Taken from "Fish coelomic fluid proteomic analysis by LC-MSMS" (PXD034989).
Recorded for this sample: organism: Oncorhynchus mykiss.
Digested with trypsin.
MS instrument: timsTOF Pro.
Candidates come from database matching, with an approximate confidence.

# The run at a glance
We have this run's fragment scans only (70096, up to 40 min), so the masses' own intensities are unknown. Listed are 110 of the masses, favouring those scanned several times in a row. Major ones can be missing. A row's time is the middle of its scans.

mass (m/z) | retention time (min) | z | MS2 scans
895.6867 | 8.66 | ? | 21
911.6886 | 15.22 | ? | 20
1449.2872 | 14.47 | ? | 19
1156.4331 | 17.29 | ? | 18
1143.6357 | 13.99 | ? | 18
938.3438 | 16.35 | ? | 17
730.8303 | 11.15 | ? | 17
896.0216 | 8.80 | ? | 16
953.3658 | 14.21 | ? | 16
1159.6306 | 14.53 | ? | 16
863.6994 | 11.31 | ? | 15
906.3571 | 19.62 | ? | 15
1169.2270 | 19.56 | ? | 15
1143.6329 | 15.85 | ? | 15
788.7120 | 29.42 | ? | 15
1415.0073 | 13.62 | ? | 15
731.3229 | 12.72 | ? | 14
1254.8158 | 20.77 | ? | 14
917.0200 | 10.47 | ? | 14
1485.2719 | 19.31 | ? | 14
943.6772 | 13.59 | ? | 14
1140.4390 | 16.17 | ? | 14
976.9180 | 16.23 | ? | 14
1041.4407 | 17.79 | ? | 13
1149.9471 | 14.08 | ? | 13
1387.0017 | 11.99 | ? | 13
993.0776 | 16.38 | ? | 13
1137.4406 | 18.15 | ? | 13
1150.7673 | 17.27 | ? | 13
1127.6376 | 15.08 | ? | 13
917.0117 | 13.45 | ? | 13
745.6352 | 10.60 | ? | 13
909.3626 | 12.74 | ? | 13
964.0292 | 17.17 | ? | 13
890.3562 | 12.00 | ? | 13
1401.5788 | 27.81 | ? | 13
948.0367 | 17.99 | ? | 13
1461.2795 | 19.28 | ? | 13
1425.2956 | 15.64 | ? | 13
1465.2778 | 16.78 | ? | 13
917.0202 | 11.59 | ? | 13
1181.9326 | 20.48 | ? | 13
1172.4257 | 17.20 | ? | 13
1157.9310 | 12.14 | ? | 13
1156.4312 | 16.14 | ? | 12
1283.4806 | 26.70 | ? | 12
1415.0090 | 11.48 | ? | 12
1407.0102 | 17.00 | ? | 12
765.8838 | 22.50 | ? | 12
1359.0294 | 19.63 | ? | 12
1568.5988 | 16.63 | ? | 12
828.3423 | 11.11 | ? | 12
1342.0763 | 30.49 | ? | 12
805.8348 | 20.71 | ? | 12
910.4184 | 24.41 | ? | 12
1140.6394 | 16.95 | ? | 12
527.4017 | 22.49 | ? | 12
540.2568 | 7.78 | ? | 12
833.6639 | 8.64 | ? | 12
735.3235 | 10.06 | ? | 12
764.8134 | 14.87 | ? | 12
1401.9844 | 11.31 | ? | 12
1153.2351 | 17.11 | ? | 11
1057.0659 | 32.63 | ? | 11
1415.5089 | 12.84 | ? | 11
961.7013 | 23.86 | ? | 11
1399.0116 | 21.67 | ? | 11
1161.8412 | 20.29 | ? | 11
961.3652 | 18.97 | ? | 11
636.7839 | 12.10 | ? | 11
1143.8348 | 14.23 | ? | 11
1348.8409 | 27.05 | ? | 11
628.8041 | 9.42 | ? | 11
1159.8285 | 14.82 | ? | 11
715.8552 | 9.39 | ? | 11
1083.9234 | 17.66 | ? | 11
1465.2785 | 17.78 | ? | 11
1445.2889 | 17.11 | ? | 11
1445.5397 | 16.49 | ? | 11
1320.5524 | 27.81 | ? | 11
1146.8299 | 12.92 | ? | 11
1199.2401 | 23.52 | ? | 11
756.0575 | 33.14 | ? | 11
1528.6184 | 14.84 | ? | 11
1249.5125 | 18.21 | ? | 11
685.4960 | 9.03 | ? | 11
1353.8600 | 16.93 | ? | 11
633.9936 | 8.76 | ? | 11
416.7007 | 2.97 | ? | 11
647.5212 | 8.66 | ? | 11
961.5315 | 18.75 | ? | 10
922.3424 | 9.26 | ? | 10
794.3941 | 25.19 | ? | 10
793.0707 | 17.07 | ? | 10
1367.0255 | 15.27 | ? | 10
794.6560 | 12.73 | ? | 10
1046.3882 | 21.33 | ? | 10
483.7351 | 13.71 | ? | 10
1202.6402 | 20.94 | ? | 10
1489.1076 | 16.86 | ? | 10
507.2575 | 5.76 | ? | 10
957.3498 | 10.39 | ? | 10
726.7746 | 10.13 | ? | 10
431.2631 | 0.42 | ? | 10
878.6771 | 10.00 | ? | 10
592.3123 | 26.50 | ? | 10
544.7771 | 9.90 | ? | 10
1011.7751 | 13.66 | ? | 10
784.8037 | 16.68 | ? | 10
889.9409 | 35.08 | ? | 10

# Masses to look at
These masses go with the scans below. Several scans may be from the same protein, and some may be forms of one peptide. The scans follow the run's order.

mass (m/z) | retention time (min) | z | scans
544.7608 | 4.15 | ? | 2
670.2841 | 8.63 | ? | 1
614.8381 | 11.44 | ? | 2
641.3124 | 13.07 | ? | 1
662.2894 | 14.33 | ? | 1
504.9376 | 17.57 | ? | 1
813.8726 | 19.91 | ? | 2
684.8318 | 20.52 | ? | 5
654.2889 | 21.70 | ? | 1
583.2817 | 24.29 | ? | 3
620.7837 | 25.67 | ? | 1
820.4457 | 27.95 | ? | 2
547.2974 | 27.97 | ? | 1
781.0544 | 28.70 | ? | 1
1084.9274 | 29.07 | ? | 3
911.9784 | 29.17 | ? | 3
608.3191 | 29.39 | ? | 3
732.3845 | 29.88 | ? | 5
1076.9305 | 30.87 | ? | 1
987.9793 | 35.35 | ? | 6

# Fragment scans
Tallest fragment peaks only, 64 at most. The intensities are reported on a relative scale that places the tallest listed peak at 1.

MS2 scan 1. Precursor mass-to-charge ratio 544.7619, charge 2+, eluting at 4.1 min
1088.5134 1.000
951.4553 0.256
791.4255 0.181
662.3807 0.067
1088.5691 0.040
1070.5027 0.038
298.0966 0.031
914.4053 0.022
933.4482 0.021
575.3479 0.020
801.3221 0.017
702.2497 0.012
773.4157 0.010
Shortlist:
1. HC[+57.0215]ESTSVIR - 99%
Ion assignments: precursor = 1088.5134 | y8 = 951.4553 | y7 = 791.4255 | y6 = 662.3807 | b2 = 298.0966 | b8 = 914.4053 | y8-H2O = 933.4482 | y5 = 575.3479 | b7 = 801.3221 | b6 = 702.2497 | y7-H2O = 773.4157

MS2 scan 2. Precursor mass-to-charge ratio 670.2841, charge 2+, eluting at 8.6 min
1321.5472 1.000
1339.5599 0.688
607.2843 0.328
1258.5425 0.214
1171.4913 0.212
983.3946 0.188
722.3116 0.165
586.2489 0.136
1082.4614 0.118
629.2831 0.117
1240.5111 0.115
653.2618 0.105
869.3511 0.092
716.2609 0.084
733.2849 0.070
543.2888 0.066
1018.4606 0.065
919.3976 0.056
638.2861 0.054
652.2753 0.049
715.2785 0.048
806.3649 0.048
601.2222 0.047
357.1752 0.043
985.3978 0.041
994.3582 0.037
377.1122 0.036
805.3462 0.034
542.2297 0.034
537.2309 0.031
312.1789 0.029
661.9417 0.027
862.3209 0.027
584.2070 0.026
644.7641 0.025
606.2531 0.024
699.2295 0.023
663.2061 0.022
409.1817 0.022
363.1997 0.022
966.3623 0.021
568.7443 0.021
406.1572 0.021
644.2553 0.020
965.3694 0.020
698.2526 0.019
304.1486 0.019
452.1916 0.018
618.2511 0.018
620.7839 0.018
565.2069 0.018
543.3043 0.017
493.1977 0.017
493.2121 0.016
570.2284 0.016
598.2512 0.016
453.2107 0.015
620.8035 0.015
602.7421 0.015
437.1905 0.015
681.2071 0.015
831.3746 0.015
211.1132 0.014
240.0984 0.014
Shortlist:
1. QEVNM[+15.9949]DPM[+15.9949]STR - 99%
Ion assignments: precursor = 1339.5599 | y5 = 607.2843 | y8 = 983.3946 | y6 = 722.3116 | y9 = 1082.4614 | y7 = 869.3511 | b6-NH3 = 716.2609 | b6 = 733.2849 | y5-CH4SO = 543.2888 | y9-CH4SO = 1018.4606 | y8-CH4SO = 919.3976 | precursor-CH4SO++ = 638.2861 | b6-H2O = 715.2785 | b5-NH3 = 601.2222 | b3 = 357.1752 | internal-NM[+15.9949]D = 377.1122 | y7-CH4SO = 805.3462 | y10++ = 606.2531 | y3 = 363.1997 | y8-NH3 = 966.3623 | y8-H2O = 965.3694 | y5++ = 304.1486 | b5 = 618.2511 | y4-NH3 = 493.2121 | b4-H2O = 453.2107 | b2-H2O = 240.0984

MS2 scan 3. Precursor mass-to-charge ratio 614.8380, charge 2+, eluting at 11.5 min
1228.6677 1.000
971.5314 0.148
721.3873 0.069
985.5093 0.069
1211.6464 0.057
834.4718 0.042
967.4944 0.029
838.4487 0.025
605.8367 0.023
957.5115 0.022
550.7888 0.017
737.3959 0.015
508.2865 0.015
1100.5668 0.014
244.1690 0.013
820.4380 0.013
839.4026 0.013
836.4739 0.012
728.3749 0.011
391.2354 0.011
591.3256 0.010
Shortlist:
1. KEHITQTFPK - 99%
Ion assignments: precursor = 1228.6677 | y8 = 971.5314 | y6 = 721.3873 | b8 = 985.5093 | y7 = 834.4718 | b8-H2O = 967.4944 | b7 = 838.4487 | precursor-H2O++ = 605.8367 | a8 = 957.5115 | y9++ = 550.7888 | b6 = 737.3959 | b4 = 508.2865 | y9 = 1100.5668 | y2 = 244.1690 | b7-H2O = 820.4380 | y3 = 391.2354 | b5-H2O = 591.3256

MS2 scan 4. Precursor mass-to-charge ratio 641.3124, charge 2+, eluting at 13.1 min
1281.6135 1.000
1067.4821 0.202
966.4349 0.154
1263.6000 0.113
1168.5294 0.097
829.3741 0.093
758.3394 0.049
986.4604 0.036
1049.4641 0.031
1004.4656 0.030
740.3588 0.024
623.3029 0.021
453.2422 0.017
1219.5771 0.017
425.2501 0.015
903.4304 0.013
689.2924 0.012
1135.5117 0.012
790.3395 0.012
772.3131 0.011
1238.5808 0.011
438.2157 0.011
Shortlist:
1. LTTHADTYTMK - 99%
Ion assignments: precursor = 1281.6135 | y9 = 1067.4821 | y8 = 966.4349 | y10 = 1168.5294 | y7 = 829.3741 | y6 = 758.3394 | b9-H2O = 986.4604 | y9-H2O = 1049.4641 | b9 = 1004.4656 | b7 = 740.3588 | b4 = 453.2422 | a4 = 425.2501 | b8 = 903.4304 | b10 = 1135.5117

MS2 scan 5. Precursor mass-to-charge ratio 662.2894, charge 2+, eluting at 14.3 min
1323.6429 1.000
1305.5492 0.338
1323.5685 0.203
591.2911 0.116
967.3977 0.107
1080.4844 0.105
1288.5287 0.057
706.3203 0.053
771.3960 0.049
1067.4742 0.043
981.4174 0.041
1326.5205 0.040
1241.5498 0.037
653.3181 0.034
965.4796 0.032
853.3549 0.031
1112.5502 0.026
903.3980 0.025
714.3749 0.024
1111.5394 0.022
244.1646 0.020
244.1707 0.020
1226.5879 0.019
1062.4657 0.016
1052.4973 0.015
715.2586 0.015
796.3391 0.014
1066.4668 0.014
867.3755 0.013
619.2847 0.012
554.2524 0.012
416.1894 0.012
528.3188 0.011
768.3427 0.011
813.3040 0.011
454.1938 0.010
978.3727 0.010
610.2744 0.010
Relative to scan 2, the neutral mass is about 15.99 Da lighter. Shifted by that mass: scan 2's y5 to 591.2911, y6 to 706.3203, y7 to 853.3549, y8 to 967.3977, y9 to 1066.4668.
Shortlist:
1. QEVNM[+15.9949]DPMSTR - 90%
Ion assignments: precursor = 1323.5685 | y5 = 591.2911 | y8 = 967.3977 | y6 = 706.3203 | y7 = 853.3549 | y8-CH4SO = 903.3980 | y9 = 1066.4668 | b7-NH3 = 813.3040 | b4-NH3 = 454.1938

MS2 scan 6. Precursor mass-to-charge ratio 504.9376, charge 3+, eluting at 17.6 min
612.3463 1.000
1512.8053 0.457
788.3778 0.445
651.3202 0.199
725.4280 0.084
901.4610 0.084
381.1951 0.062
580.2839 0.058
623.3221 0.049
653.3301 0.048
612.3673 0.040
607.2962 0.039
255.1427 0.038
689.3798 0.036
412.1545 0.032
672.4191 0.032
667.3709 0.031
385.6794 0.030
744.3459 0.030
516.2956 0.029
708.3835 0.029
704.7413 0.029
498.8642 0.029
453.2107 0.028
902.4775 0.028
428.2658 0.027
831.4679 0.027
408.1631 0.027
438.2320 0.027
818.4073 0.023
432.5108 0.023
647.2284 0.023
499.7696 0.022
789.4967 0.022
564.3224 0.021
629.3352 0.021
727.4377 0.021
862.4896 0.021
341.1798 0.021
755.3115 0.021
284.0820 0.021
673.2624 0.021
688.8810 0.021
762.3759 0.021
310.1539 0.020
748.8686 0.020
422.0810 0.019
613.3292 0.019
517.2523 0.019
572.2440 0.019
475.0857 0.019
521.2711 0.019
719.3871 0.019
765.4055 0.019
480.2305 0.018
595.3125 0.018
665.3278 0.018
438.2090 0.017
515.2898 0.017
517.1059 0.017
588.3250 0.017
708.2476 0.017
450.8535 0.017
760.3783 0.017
Shortlist:
1. HGGVQTAHIPSGVPR - 90%
Ion assignments: y6 = 612.3463 | precursor = 1512.8053 | b8 = 788.3778 | b7 = 651.3202 | y7 = 725.4280 | b9 = 901.4610 | b6 = 580.2839 | a7 = 623.3221 | y2-NH3 = 255.1427 | y4 = 428.2658 | internal-PSGVP = 438.2320 | b10++ = 499.7696 | y8 = 862.4896 | internal-PSGV = 341.1798 | y6-NH3 = 595.3125 | internal-QTAH = 438.2090 | y5 = 515.2898

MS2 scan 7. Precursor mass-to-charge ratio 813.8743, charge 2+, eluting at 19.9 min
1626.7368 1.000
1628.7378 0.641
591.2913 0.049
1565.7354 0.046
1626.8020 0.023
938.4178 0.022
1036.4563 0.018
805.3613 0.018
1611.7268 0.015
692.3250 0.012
Shortlist:
1. YRQEVNMDPMSTR - 60%
Ion assignments: precursor = 1626.7368 | y5 = 591.2913 | b8 = 1036.4563 | precursor-NH3++ = 805.3613

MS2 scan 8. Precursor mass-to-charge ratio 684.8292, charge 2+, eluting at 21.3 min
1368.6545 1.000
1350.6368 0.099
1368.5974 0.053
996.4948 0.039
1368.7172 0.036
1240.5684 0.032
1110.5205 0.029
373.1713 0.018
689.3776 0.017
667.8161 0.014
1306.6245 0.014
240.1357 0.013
Shortlist:
1. KEDGSYAAWVSR - 90%
Ion assignments: precursor = 1368.6545 | y9 = 996.4948 | y11 = 1240.5684 | b3 = 373.1713 | y6 = 689.3776 | b2-H2O = 240.1357

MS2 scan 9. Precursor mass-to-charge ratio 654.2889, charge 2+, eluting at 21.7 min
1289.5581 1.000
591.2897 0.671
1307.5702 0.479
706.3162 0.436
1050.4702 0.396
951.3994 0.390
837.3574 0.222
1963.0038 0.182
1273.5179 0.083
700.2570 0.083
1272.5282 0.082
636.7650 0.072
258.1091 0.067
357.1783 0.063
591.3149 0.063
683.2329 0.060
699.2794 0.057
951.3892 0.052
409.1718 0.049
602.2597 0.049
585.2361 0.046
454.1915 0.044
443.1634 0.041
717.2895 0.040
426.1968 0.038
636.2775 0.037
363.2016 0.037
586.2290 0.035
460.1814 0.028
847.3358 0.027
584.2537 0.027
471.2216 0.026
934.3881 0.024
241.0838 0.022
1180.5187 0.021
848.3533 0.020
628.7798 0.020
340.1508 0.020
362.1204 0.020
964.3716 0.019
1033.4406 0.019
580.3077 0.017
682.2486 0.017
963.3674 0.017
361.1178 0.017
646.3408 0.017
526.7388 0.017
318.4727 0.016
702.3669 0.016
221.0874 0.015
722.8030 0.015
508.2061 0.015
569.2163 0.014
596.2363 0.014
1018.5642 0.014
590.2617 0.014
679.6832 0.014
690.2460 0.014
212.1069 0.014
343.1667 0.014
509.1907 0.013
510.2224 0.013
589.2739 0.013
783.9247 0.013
Against scan 5, the neutral mass is about 16.00 Da lighter. The peaks in common include that scan's y5 and y6. Moved by the same mass: scan 5's y7 to 837.3574, y8 to 951.3994, y9 to 1050.4702.
Shortlist:
1. QEVNMDPMSTR - 99%
Ion assignments: y5 = 591.2897 | precursor = 1307.5702 | y6 = 706.3162 | y9 = 1050.4702 | y8 = 951.3994 | y7 = 837.3574 | b6-NH3 = 700.2570 | b2 = 258.1091 | b3 = 357.1783 | b6-H2O = 699.2794 | b5 = 602.2597 | b5-NH3 = 585.2361 | b4-NH3 = 454.1915 | b6 = 717.2895 | y3 = 363.2016 | b5-H2O = 584.2537 | b4 = 471.2216 | y8-NH3 = 934.3881 | b2-NH3 = 241.0838 | b3-NH3 = 340.1508 | y9-NH3 = 1033.4406 | internal-NMD = 361.1178 | y10++ = 590.2617

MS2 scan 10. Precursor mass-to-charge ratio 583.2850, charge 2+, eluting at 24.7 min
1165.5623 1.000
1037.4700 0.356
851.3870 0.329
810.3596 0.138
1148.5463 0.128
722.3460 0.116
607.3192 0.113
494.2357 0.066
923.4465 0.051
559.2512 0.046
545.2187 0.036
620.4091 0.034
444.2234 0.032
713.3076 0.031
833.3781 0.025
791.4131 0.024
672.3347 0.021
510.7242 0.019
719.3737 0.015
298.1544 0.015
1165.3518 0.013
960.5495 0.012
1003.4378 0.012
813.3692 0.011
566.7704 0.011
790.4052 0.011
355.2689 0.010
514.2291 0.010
Shortlist:
1. KWEDIGFDR - 99%
Ion assignments: precursor = 1165.5623 | y8 = 1037.4700 | y7 = 851.3870 | y6 = 722.3460 | y5 = 607.3192 | y4 = 494.2357 | b4 = 559.2512 | b3 = 444.2234 | y7-H2O = 833.3781 | b5 = 672.3347 | y8-NH3++ = 510.7242 | b2-NH3 = 298.1544

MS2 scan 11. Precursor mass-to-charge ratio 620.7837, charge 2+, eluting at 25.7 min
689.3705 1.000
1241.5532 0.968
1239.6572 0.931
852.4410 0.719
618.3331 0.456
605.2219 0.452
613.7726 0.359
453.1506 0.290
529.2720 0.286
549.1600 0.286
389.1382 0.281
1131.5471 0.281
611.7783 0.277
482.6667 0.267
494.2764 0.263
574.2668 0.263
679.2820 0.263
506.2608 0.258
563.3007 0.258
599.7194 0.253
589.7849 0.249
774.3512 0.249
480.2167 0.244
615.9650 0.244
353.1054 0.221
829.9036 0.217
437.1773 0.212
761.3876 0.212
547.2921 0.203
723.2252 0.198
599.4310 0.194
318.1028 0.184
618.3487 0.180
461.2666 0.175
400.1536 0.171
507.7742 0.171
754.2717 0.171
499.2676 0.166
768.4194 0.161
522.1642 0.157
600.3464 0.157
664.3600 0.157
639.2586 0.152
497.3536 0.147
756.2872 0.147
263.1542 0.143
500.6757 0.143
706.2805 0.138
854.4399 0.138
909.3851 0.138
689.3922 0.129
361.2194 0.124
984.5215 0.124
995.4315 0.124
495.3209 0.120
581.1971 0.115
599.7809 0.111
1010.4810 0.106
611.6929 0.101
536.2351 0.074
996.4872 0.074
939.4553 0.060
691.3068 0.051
Shortlist:
1. EDGSYAAWVSR - 99%
Ion assignments: y6 = 689.3705 | y7 = 852.4410 | y5 = 618.3331 | b6-H2O = 605.2219 | precursor-H2O++ = 611.7783 | y4 = 547.2921 | y3 = 361.2194 | y9 = 996.4872 | y8 = 939.4553

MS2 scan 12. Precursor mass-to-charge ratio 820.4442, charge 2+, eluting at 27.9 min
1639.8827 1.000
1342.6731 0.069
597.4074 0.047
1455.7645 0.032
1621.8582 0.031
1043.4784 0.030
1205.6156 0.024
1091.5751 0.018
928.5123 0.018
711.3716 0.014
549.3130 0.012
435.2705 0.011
Shortlist:
1. AILHNYSEDPIIVR - 90%
Ion assignments: precursor = 1639.8827 | y11 = 1342.6731 | y5 = 597.4074 | y12 = 1455.7645 | b9 = 1043.4784 | y10 = 1205.6156 | y9 = 1091.5751 | y8 = 928.5123 | b5 = 549.3130 | b4 = 435.2705

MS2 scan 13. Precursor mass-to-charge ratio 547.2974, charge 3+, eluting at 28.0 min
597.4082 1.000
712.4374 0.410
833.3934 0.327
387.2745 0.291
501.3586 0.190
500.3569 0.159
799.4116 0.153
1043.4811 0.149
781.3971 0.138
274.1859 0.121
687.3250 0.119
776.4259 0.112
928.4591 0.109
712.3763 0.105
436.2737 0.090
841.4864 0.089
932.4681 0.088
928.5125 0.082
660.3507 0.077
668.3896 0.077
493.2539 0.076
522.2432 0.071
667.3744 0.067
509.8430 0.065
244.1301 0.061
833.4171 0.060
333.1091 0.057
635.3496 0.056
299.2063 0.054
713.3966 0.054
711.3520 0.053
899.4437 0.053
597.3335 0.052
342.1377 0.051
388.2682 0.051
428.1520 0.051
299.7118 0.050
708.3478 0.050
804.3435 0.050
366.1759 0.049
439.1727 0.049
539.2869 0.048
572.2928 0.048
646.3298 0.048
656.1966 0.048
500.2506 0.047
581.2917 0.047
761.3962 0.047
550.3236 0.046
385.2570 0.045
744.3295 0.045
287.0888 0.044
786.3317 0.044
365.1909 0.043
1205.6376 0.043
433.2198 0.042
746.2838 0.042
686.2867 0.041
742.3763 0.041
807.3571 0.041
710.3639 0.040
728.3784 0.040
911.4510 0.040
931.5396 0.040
The same neutral mass as scan 12, in a different charge state and at about the same time. The peaks in common include scan 12's b9, y5, y8 and y10.
Shortlist:
1. AILHNYSEDPIIVR - 99%
Ion assignments: y5 = 597.4082 | y6 = 712.4374 | y3 = 387.2745 | y4 = 500.3569 | b7 = 799.4116 | b9 = 1043.4811 | b7-H2O = 781.3971 | y2 = 274.1859 | y13-NH3++ = 776.4259 | b8 = 928.4591 | b6 = 712.3763 | y7 = 841.4864 | y8 = 928.5125 | b9++ = 522.2432 | y5++ = 299.2063 | internal-LHN = 365.1909 | y10 = 1205.6376 | y12++ = 728.3784

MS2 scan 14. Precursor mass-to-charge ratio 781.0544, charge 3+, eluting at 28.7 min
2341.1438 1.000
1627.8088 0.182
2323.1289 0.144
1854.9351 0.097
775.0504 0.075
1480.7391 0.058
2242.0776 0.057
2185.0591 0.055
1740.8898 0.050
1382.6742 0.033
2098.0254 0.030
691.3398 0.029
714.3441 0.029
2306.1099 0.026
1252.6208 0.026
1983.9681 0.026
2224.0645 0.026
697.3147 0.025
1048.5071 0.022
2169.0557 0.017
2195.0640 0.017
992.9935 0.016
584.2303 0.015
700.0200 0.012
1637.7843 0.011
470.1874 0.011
Shortlist:
1. VGSNENIFVESQDHTGGPLNVK - 99%
Ion assignments: precursor = 2341.1438 | y15 = 1627.8088 | y17 = 1854.9351 | precursor-H2O+++ = 775.0504 | y14 = 1480.7391 | y21 = 2242.0776 | y20 = 2185.0591 | y16 = 1740.8898 | y19 = 2098.0254 | y13++ = 691.3398 | b7 = 714.3441 | y12 = 1252.6208 | y18 = 1983.9681 | y21-H2O = 2224.0645 | b7-NH3 = 697.3147 | b21 = 2195.0640 | b6-NH3 = 584.2303 | b5-NH3 = 470.1874

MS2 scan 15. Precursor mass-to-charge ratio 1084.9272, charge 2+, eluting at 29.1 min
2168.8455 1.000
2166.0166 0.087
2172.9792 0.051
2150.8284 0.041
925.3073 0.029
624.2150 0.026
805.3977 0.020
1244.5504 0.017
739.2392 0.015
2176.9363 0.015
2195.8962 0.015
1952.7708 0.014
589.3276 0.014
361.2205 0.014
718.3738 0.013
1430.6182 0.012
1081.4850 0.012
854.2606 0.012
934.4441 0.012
Shortlist:
1. SEEDYDDAYM[+15.9949]ESEDIVSR - 90%
Ion assignments: precursor = 2168.8455 | b8 = 925.3073 | b5 = 624.2150 | y7 = 805.3977 | y10 = 1244.5504 | b6 = 739.2392 | y16 = 1952.7708 | y5 = 589.3276 | y3 = 361.2205 | y6 = 718.3738 | y12 = 1430.6182 | y9 = 1081.4850 | b7 = 854.2606 | y8 = 934.4441

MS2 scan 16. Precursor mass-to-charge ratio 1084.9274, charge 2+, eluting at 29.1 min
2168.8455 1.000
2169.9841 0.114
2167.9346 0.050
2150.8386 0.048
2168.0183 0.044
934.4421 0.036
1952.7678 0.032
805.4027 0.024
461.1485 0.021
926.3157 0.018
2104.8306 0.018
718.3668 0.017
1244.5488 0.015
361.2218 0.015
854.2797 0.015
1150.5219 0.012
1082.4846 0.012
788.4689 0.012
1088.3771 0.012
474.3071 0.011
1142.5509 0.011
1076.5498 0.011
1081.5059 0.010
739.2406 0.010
Same precursor as scan 15 and at about the same time. Recurring here: scan 15's b6, b7, y3, y6, y7, y8, y10 and y16.
Shortlist:
1. SEEDYDDAYM[+15.9949]ESEDIVSR - 90%
Ion assignments: precursor = 2168.8455 | y8 = 934.4421 | y16 = 1952.7678 | y7 = 805.4027 | b4 = 461.1485 | y6 = 718.3668 | y10 = 1244.5488 | y3 = 361.2218 | b7 = 854.2797 | b9 = 1088.3771 | y4 = 474.3071 | b6 = 739.2406

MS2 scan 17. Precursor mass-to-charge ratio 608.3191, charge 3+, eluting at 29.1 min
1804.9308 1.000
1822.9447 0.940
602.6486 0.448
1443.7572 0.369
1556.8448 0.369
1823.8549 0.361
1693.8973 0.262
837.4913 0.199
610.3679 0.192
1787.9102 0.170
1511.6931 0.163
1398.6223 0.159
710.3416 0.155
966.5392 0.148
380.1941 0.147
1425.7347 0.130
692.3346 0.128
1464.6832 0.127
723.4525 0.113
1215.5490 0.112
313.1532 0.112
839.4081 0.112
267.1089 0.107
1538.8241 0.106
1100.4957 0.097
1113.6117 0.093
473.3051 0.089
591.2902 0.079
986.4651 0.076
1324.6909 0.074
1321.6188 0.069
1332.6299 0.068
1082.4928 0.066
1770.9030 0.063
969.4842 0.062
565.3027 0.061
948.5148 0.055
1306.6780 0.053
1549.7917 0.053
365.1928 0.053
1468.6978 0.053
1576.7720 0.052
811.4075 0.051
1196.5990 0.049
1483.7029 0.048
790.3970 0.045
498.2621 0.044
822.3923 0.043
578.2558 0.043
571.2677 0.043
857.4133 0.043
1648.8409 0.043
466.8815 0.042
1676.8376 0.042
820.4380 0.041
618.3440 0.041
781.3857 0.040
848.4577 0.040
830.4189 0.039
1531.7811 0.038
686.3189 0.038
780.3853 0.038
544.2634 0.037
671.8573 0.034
Shortlist:
1. EHITQTFENIHNLVK - 99%
Ion assignments: precursor = 1822.9447 | precursor-NH3+++ = 602.6486 | y12 = 1443.7572 | y13 = 1556.8448 | y14 = 1693.8973 | y7 = 837.4913 | y5 = 610.3679 | b6 = 710.3416 | y8 = 966.5392 | b3 = 380.1941 | y12-H2O = 1425.7347 | b6-H2O = 692.3346 | b12 = 1464.6832 | y6 = 723.4525 | b7-H2O = 839.4081 | b2 = 267.1089 | y13-H2O = 1538.8241 | b9 = 1100.4957 | y9 = 1113.6117 | y4 = 473.3051 | b5-H2O = 591.2902 | b8 = 986.4651 | y11-H2O = 1324.6909 | b11-H2O = 1332.6299 | b9-H2O = 1082.4928 | y14+++ = 565.3027 | y8-H2O = 948.5148 | internal-NIH = 365.1928 | b7 = 857.4133 | a14 = 1648.8409 | b14 = 1676.8376 | b14-NH3++ = 830.4189 | b13-H2O++ = 780.3853 | y11++ = 671.8573

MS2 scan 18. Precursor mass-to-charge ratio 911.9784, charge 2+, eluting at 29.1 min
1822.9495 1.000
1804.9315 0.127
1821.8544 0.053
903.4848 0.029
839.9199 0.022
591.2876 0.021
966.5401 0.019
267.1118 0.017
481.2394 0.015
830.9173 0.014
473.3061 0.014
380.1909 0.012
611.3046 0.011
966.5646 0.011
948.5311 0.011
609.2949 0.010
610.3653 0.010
The same neutral mass as scan 17, at another charge and at about the same time. Shared peaks include that scan's b2, b3, y4, y5 and y8.
Shortlist:
1. EHITQTFENIHNLVK - 90%
Ion assignments: precursor = 1822.9495 | b5-H2O = 591.2876 | y8 = 966.5401 | b2 = 267.1118 | b4 = 481.2394 | y4 = 473.3061 | b3 = 380.1909 | y8-H2O = 948.5311 | b5 = 609.2949 | y5 = 610.3653

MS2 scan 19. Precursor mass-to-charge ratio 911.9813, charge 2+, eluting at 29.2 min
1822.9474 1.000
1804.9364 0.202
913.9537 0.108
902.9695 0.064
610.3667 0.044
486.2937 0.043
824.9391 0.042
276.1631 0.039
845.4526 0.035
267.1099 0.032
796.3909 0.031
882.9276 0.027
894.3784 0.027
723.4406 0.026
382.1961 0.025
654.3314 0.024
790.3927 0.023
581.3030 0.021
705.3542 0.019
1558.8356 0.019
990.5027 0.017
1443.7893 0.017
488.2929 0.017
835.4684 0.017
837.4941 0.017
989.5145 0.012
The same neutral mass as scan 17, at another charge and at about the same time. Shared peaks include scan 17's b2, y5, y6 and y7.
Shortlist:
1. EHITQTFENIHNLVK - 90%
Ion assignments: precursor = 1822.9474 | precursor-H2O++ = 902.9695 | y5 = 610.3667 | b2 = 267.1099 | y6 = 723.4406 | y7 = 837.4941

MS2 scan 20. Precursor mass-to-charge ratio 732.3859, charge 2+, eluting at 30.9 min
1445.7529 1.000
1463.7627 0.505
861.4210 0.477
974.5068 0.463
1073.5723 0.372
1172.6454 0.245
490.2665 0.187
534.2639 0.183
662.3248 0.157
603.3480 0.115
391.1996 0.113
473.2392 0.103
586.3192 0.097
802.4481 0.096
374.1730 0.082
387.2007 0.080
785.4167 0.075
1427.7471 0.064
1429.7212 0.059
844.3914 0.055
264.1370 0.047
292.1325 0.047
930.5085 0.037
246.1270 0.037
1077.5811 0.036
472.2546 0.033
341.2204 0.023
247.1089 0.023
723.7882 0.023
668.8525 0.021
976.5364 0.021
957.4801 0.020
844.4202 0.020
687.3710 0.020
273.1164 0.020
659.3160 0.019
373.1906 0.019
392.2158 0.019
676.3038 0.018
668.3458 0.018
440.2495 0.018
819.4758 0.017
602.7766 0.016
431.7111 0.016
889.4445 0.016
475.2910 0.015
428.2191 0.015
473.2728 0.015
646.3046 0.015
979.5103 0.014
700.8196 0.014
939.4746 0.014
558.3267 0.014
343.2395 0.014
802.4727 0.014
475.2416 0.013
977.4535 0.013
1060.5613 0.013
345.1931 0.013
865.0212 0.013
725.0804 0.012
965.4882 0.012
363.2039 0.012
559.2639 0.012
Shortlist:
1. QYVVLQAQFPDR - 99%
Ion assignments: precursor = 1463.7627 | y7 = 861.4210 | y8 = 974.5068 | y9 = 1073.5723 | y10 = 1172.6454 | b4 = 490.2665 | y4 = 534.2639 | y5 = 662.3248 | b5 = 603.3480 | b3 = 391.1996 | b4-NH3 = 473.2392 | b5-NH3 = 586.3192 | b7 = 802.4481 | b3-NH3 = 374.1730 | y3 = 387.2007 | b7-NH3 = 785.4167 | y7-NH3 = 844.3914 | a2 = 264.1370 | b2 = 292.1325 | b8 = 930.5085 | b9 = 1077.5811 | b4-H2O = 472.2546 | internal-VLQ = 341.2204 | y11++ 13C = 668.8525 | y8-NH3 = 957.4801 | y2-NH3 = 273.1164 | b3-H2O = 373.1906 | y11++ = 668.3458 | internal-YVVL = 475.2910 | b9-NH3 = 1060.5613 | a3 = 363.2039

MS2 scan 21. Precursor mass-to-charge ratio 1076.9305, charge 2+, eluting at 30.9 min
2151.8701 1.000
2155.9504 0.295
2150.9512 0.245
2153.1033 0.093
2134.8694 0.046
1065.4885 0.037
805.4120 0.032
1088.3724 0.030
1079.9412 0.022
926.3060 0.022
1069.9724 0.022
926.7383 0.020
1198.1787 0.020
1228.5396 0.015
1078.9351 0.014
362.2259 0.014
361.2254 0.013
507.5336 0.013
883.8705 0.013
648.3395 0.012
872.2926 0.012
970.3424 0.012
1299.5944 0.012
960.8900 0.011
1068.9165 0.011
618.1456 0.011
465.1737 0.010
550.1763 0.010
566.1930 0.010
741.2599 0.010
Relative to scan 15, this peptide measures about 15.99 Da lighter. Shared peaks include that scan's y3 and y7. Shifted by that mass: scan 15's y9 to 1065.4885, y10 to 1228.5396.
Shortlist:
1. SEEDYDDAYMESEDIVSR - 90%
Ion assignments: y9 = 1065.4885 | y7 = 805.4120 | b9 = 1088.3724 | y10 = 1228.5396 | y3 = 361.2254 | y11 = 1299.5944

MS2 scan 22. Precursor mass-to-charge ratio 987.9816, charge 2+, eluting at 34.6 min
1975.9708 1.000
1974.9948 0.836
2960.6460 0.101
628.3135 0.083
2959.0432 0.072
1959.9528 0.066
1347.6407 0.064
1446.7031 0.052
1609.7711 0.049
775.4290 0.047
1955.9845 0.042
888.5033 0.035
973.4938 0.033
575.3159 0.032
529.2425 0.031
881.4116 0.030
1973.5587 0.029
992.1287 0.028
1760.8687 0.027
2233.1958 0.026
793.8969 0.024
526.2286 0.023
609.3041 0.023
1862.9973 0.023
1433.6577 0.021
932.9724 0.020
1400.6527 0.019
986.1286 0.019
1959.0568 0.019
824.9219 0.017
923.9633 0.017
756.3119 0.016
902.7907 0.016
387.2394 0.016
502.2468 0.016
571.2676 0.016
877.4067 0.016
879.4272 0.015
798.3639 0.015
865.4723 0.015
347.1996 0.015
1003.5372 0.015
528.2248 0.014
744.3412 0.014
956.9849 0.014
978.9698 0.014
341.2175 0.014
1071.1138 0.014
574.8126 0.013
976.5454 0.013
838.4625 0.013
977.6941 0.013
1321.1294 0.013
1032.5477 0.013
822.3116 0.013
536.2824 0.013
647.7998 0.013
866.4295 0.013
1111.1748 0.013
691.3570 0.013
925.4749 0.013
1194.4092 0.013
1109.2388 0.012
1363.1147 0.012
Shortlist:
1. AFFYVDDNDLTVDITAR - 90%
Ion assignments: b5 = 628.3135 | y12 = 1347.6407 | y13 = 1446.7031 | y14 = 1609.7711 | y7 = 775.4290 | y8 = 888.5033 | y5 = 575.3159 | b4 = 529.2425 | b12 = 1400.6527 | y3 = 347.1996 | y9 = 1003.5372 | precursor-H2O++ = 978.9698

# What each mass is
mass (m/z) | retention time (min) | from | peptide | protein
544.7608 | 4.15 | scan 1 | HC[+57.0215]ESTSVIR | c3
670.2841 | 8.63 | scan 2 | QEVNM[+15.9949]DPM[+15.9949]STR | c3
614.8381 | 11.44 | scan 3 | KEHITQTFPK | c3
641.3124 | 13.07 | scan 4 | LTTHADTYTMK | a variant or close relative of c3
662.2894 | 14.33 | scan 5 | QEVNM[+15.9949]DPMSTR | c3
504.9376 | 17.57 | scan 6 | HGGVQTAHIPSGVPR | a variant or close relative of c3
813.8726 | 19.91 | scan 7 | YRQEVNMDPMSTR (uncertain) | c3, if the peptide is right
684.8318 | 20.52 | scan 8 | KEDGSYAAWVSR | c3
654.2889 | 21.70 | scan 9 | QEVNMDPMSTR | c3
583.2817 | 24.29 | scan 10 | KWEDIGFDR | a variant or close relative of c3
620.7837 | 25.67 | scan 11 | EDGSYAAWVSR | c3
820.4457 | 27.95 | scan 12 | AILHNYSEDPIIVR | c3
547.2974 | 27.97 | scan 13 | AILHNYSEDPIIVR | c3
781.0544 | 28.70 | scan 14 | VGSNENIFVESQDHTGGPLNVK | a variant or close relative of c3
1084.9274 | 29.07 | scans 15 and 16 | SEEDYDDAYM[+15.9949]ESEDIVSR | a variant or close relative of c3
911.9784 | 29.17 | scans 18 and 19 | EHITQTFENIHNLVK | a variant or close relative of c3
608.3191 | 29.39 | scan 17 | EHITQTFENIHNLVK | a variant or close relative of c3
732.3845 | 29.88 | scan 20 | QYVVLQAQFPDR | c3
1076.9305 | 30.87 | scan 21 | SEEDYDDAYMESEDIVSR | a variant or close relative of c3
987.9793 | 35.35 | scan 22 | AFFYVDDNDLTVDITAR | c3

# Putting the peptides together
- Scans 1, 2, 3, 4, 5, 6, 8, 9, 10, 11, 12, 13, 14, 15, 16, 17, 18, 19, 20, 21 and 22: 14 peptides of Complement C3 (c3, P98093, Oncorhynchus mykiss) or of its close relatives. Scan 7 may belong here too.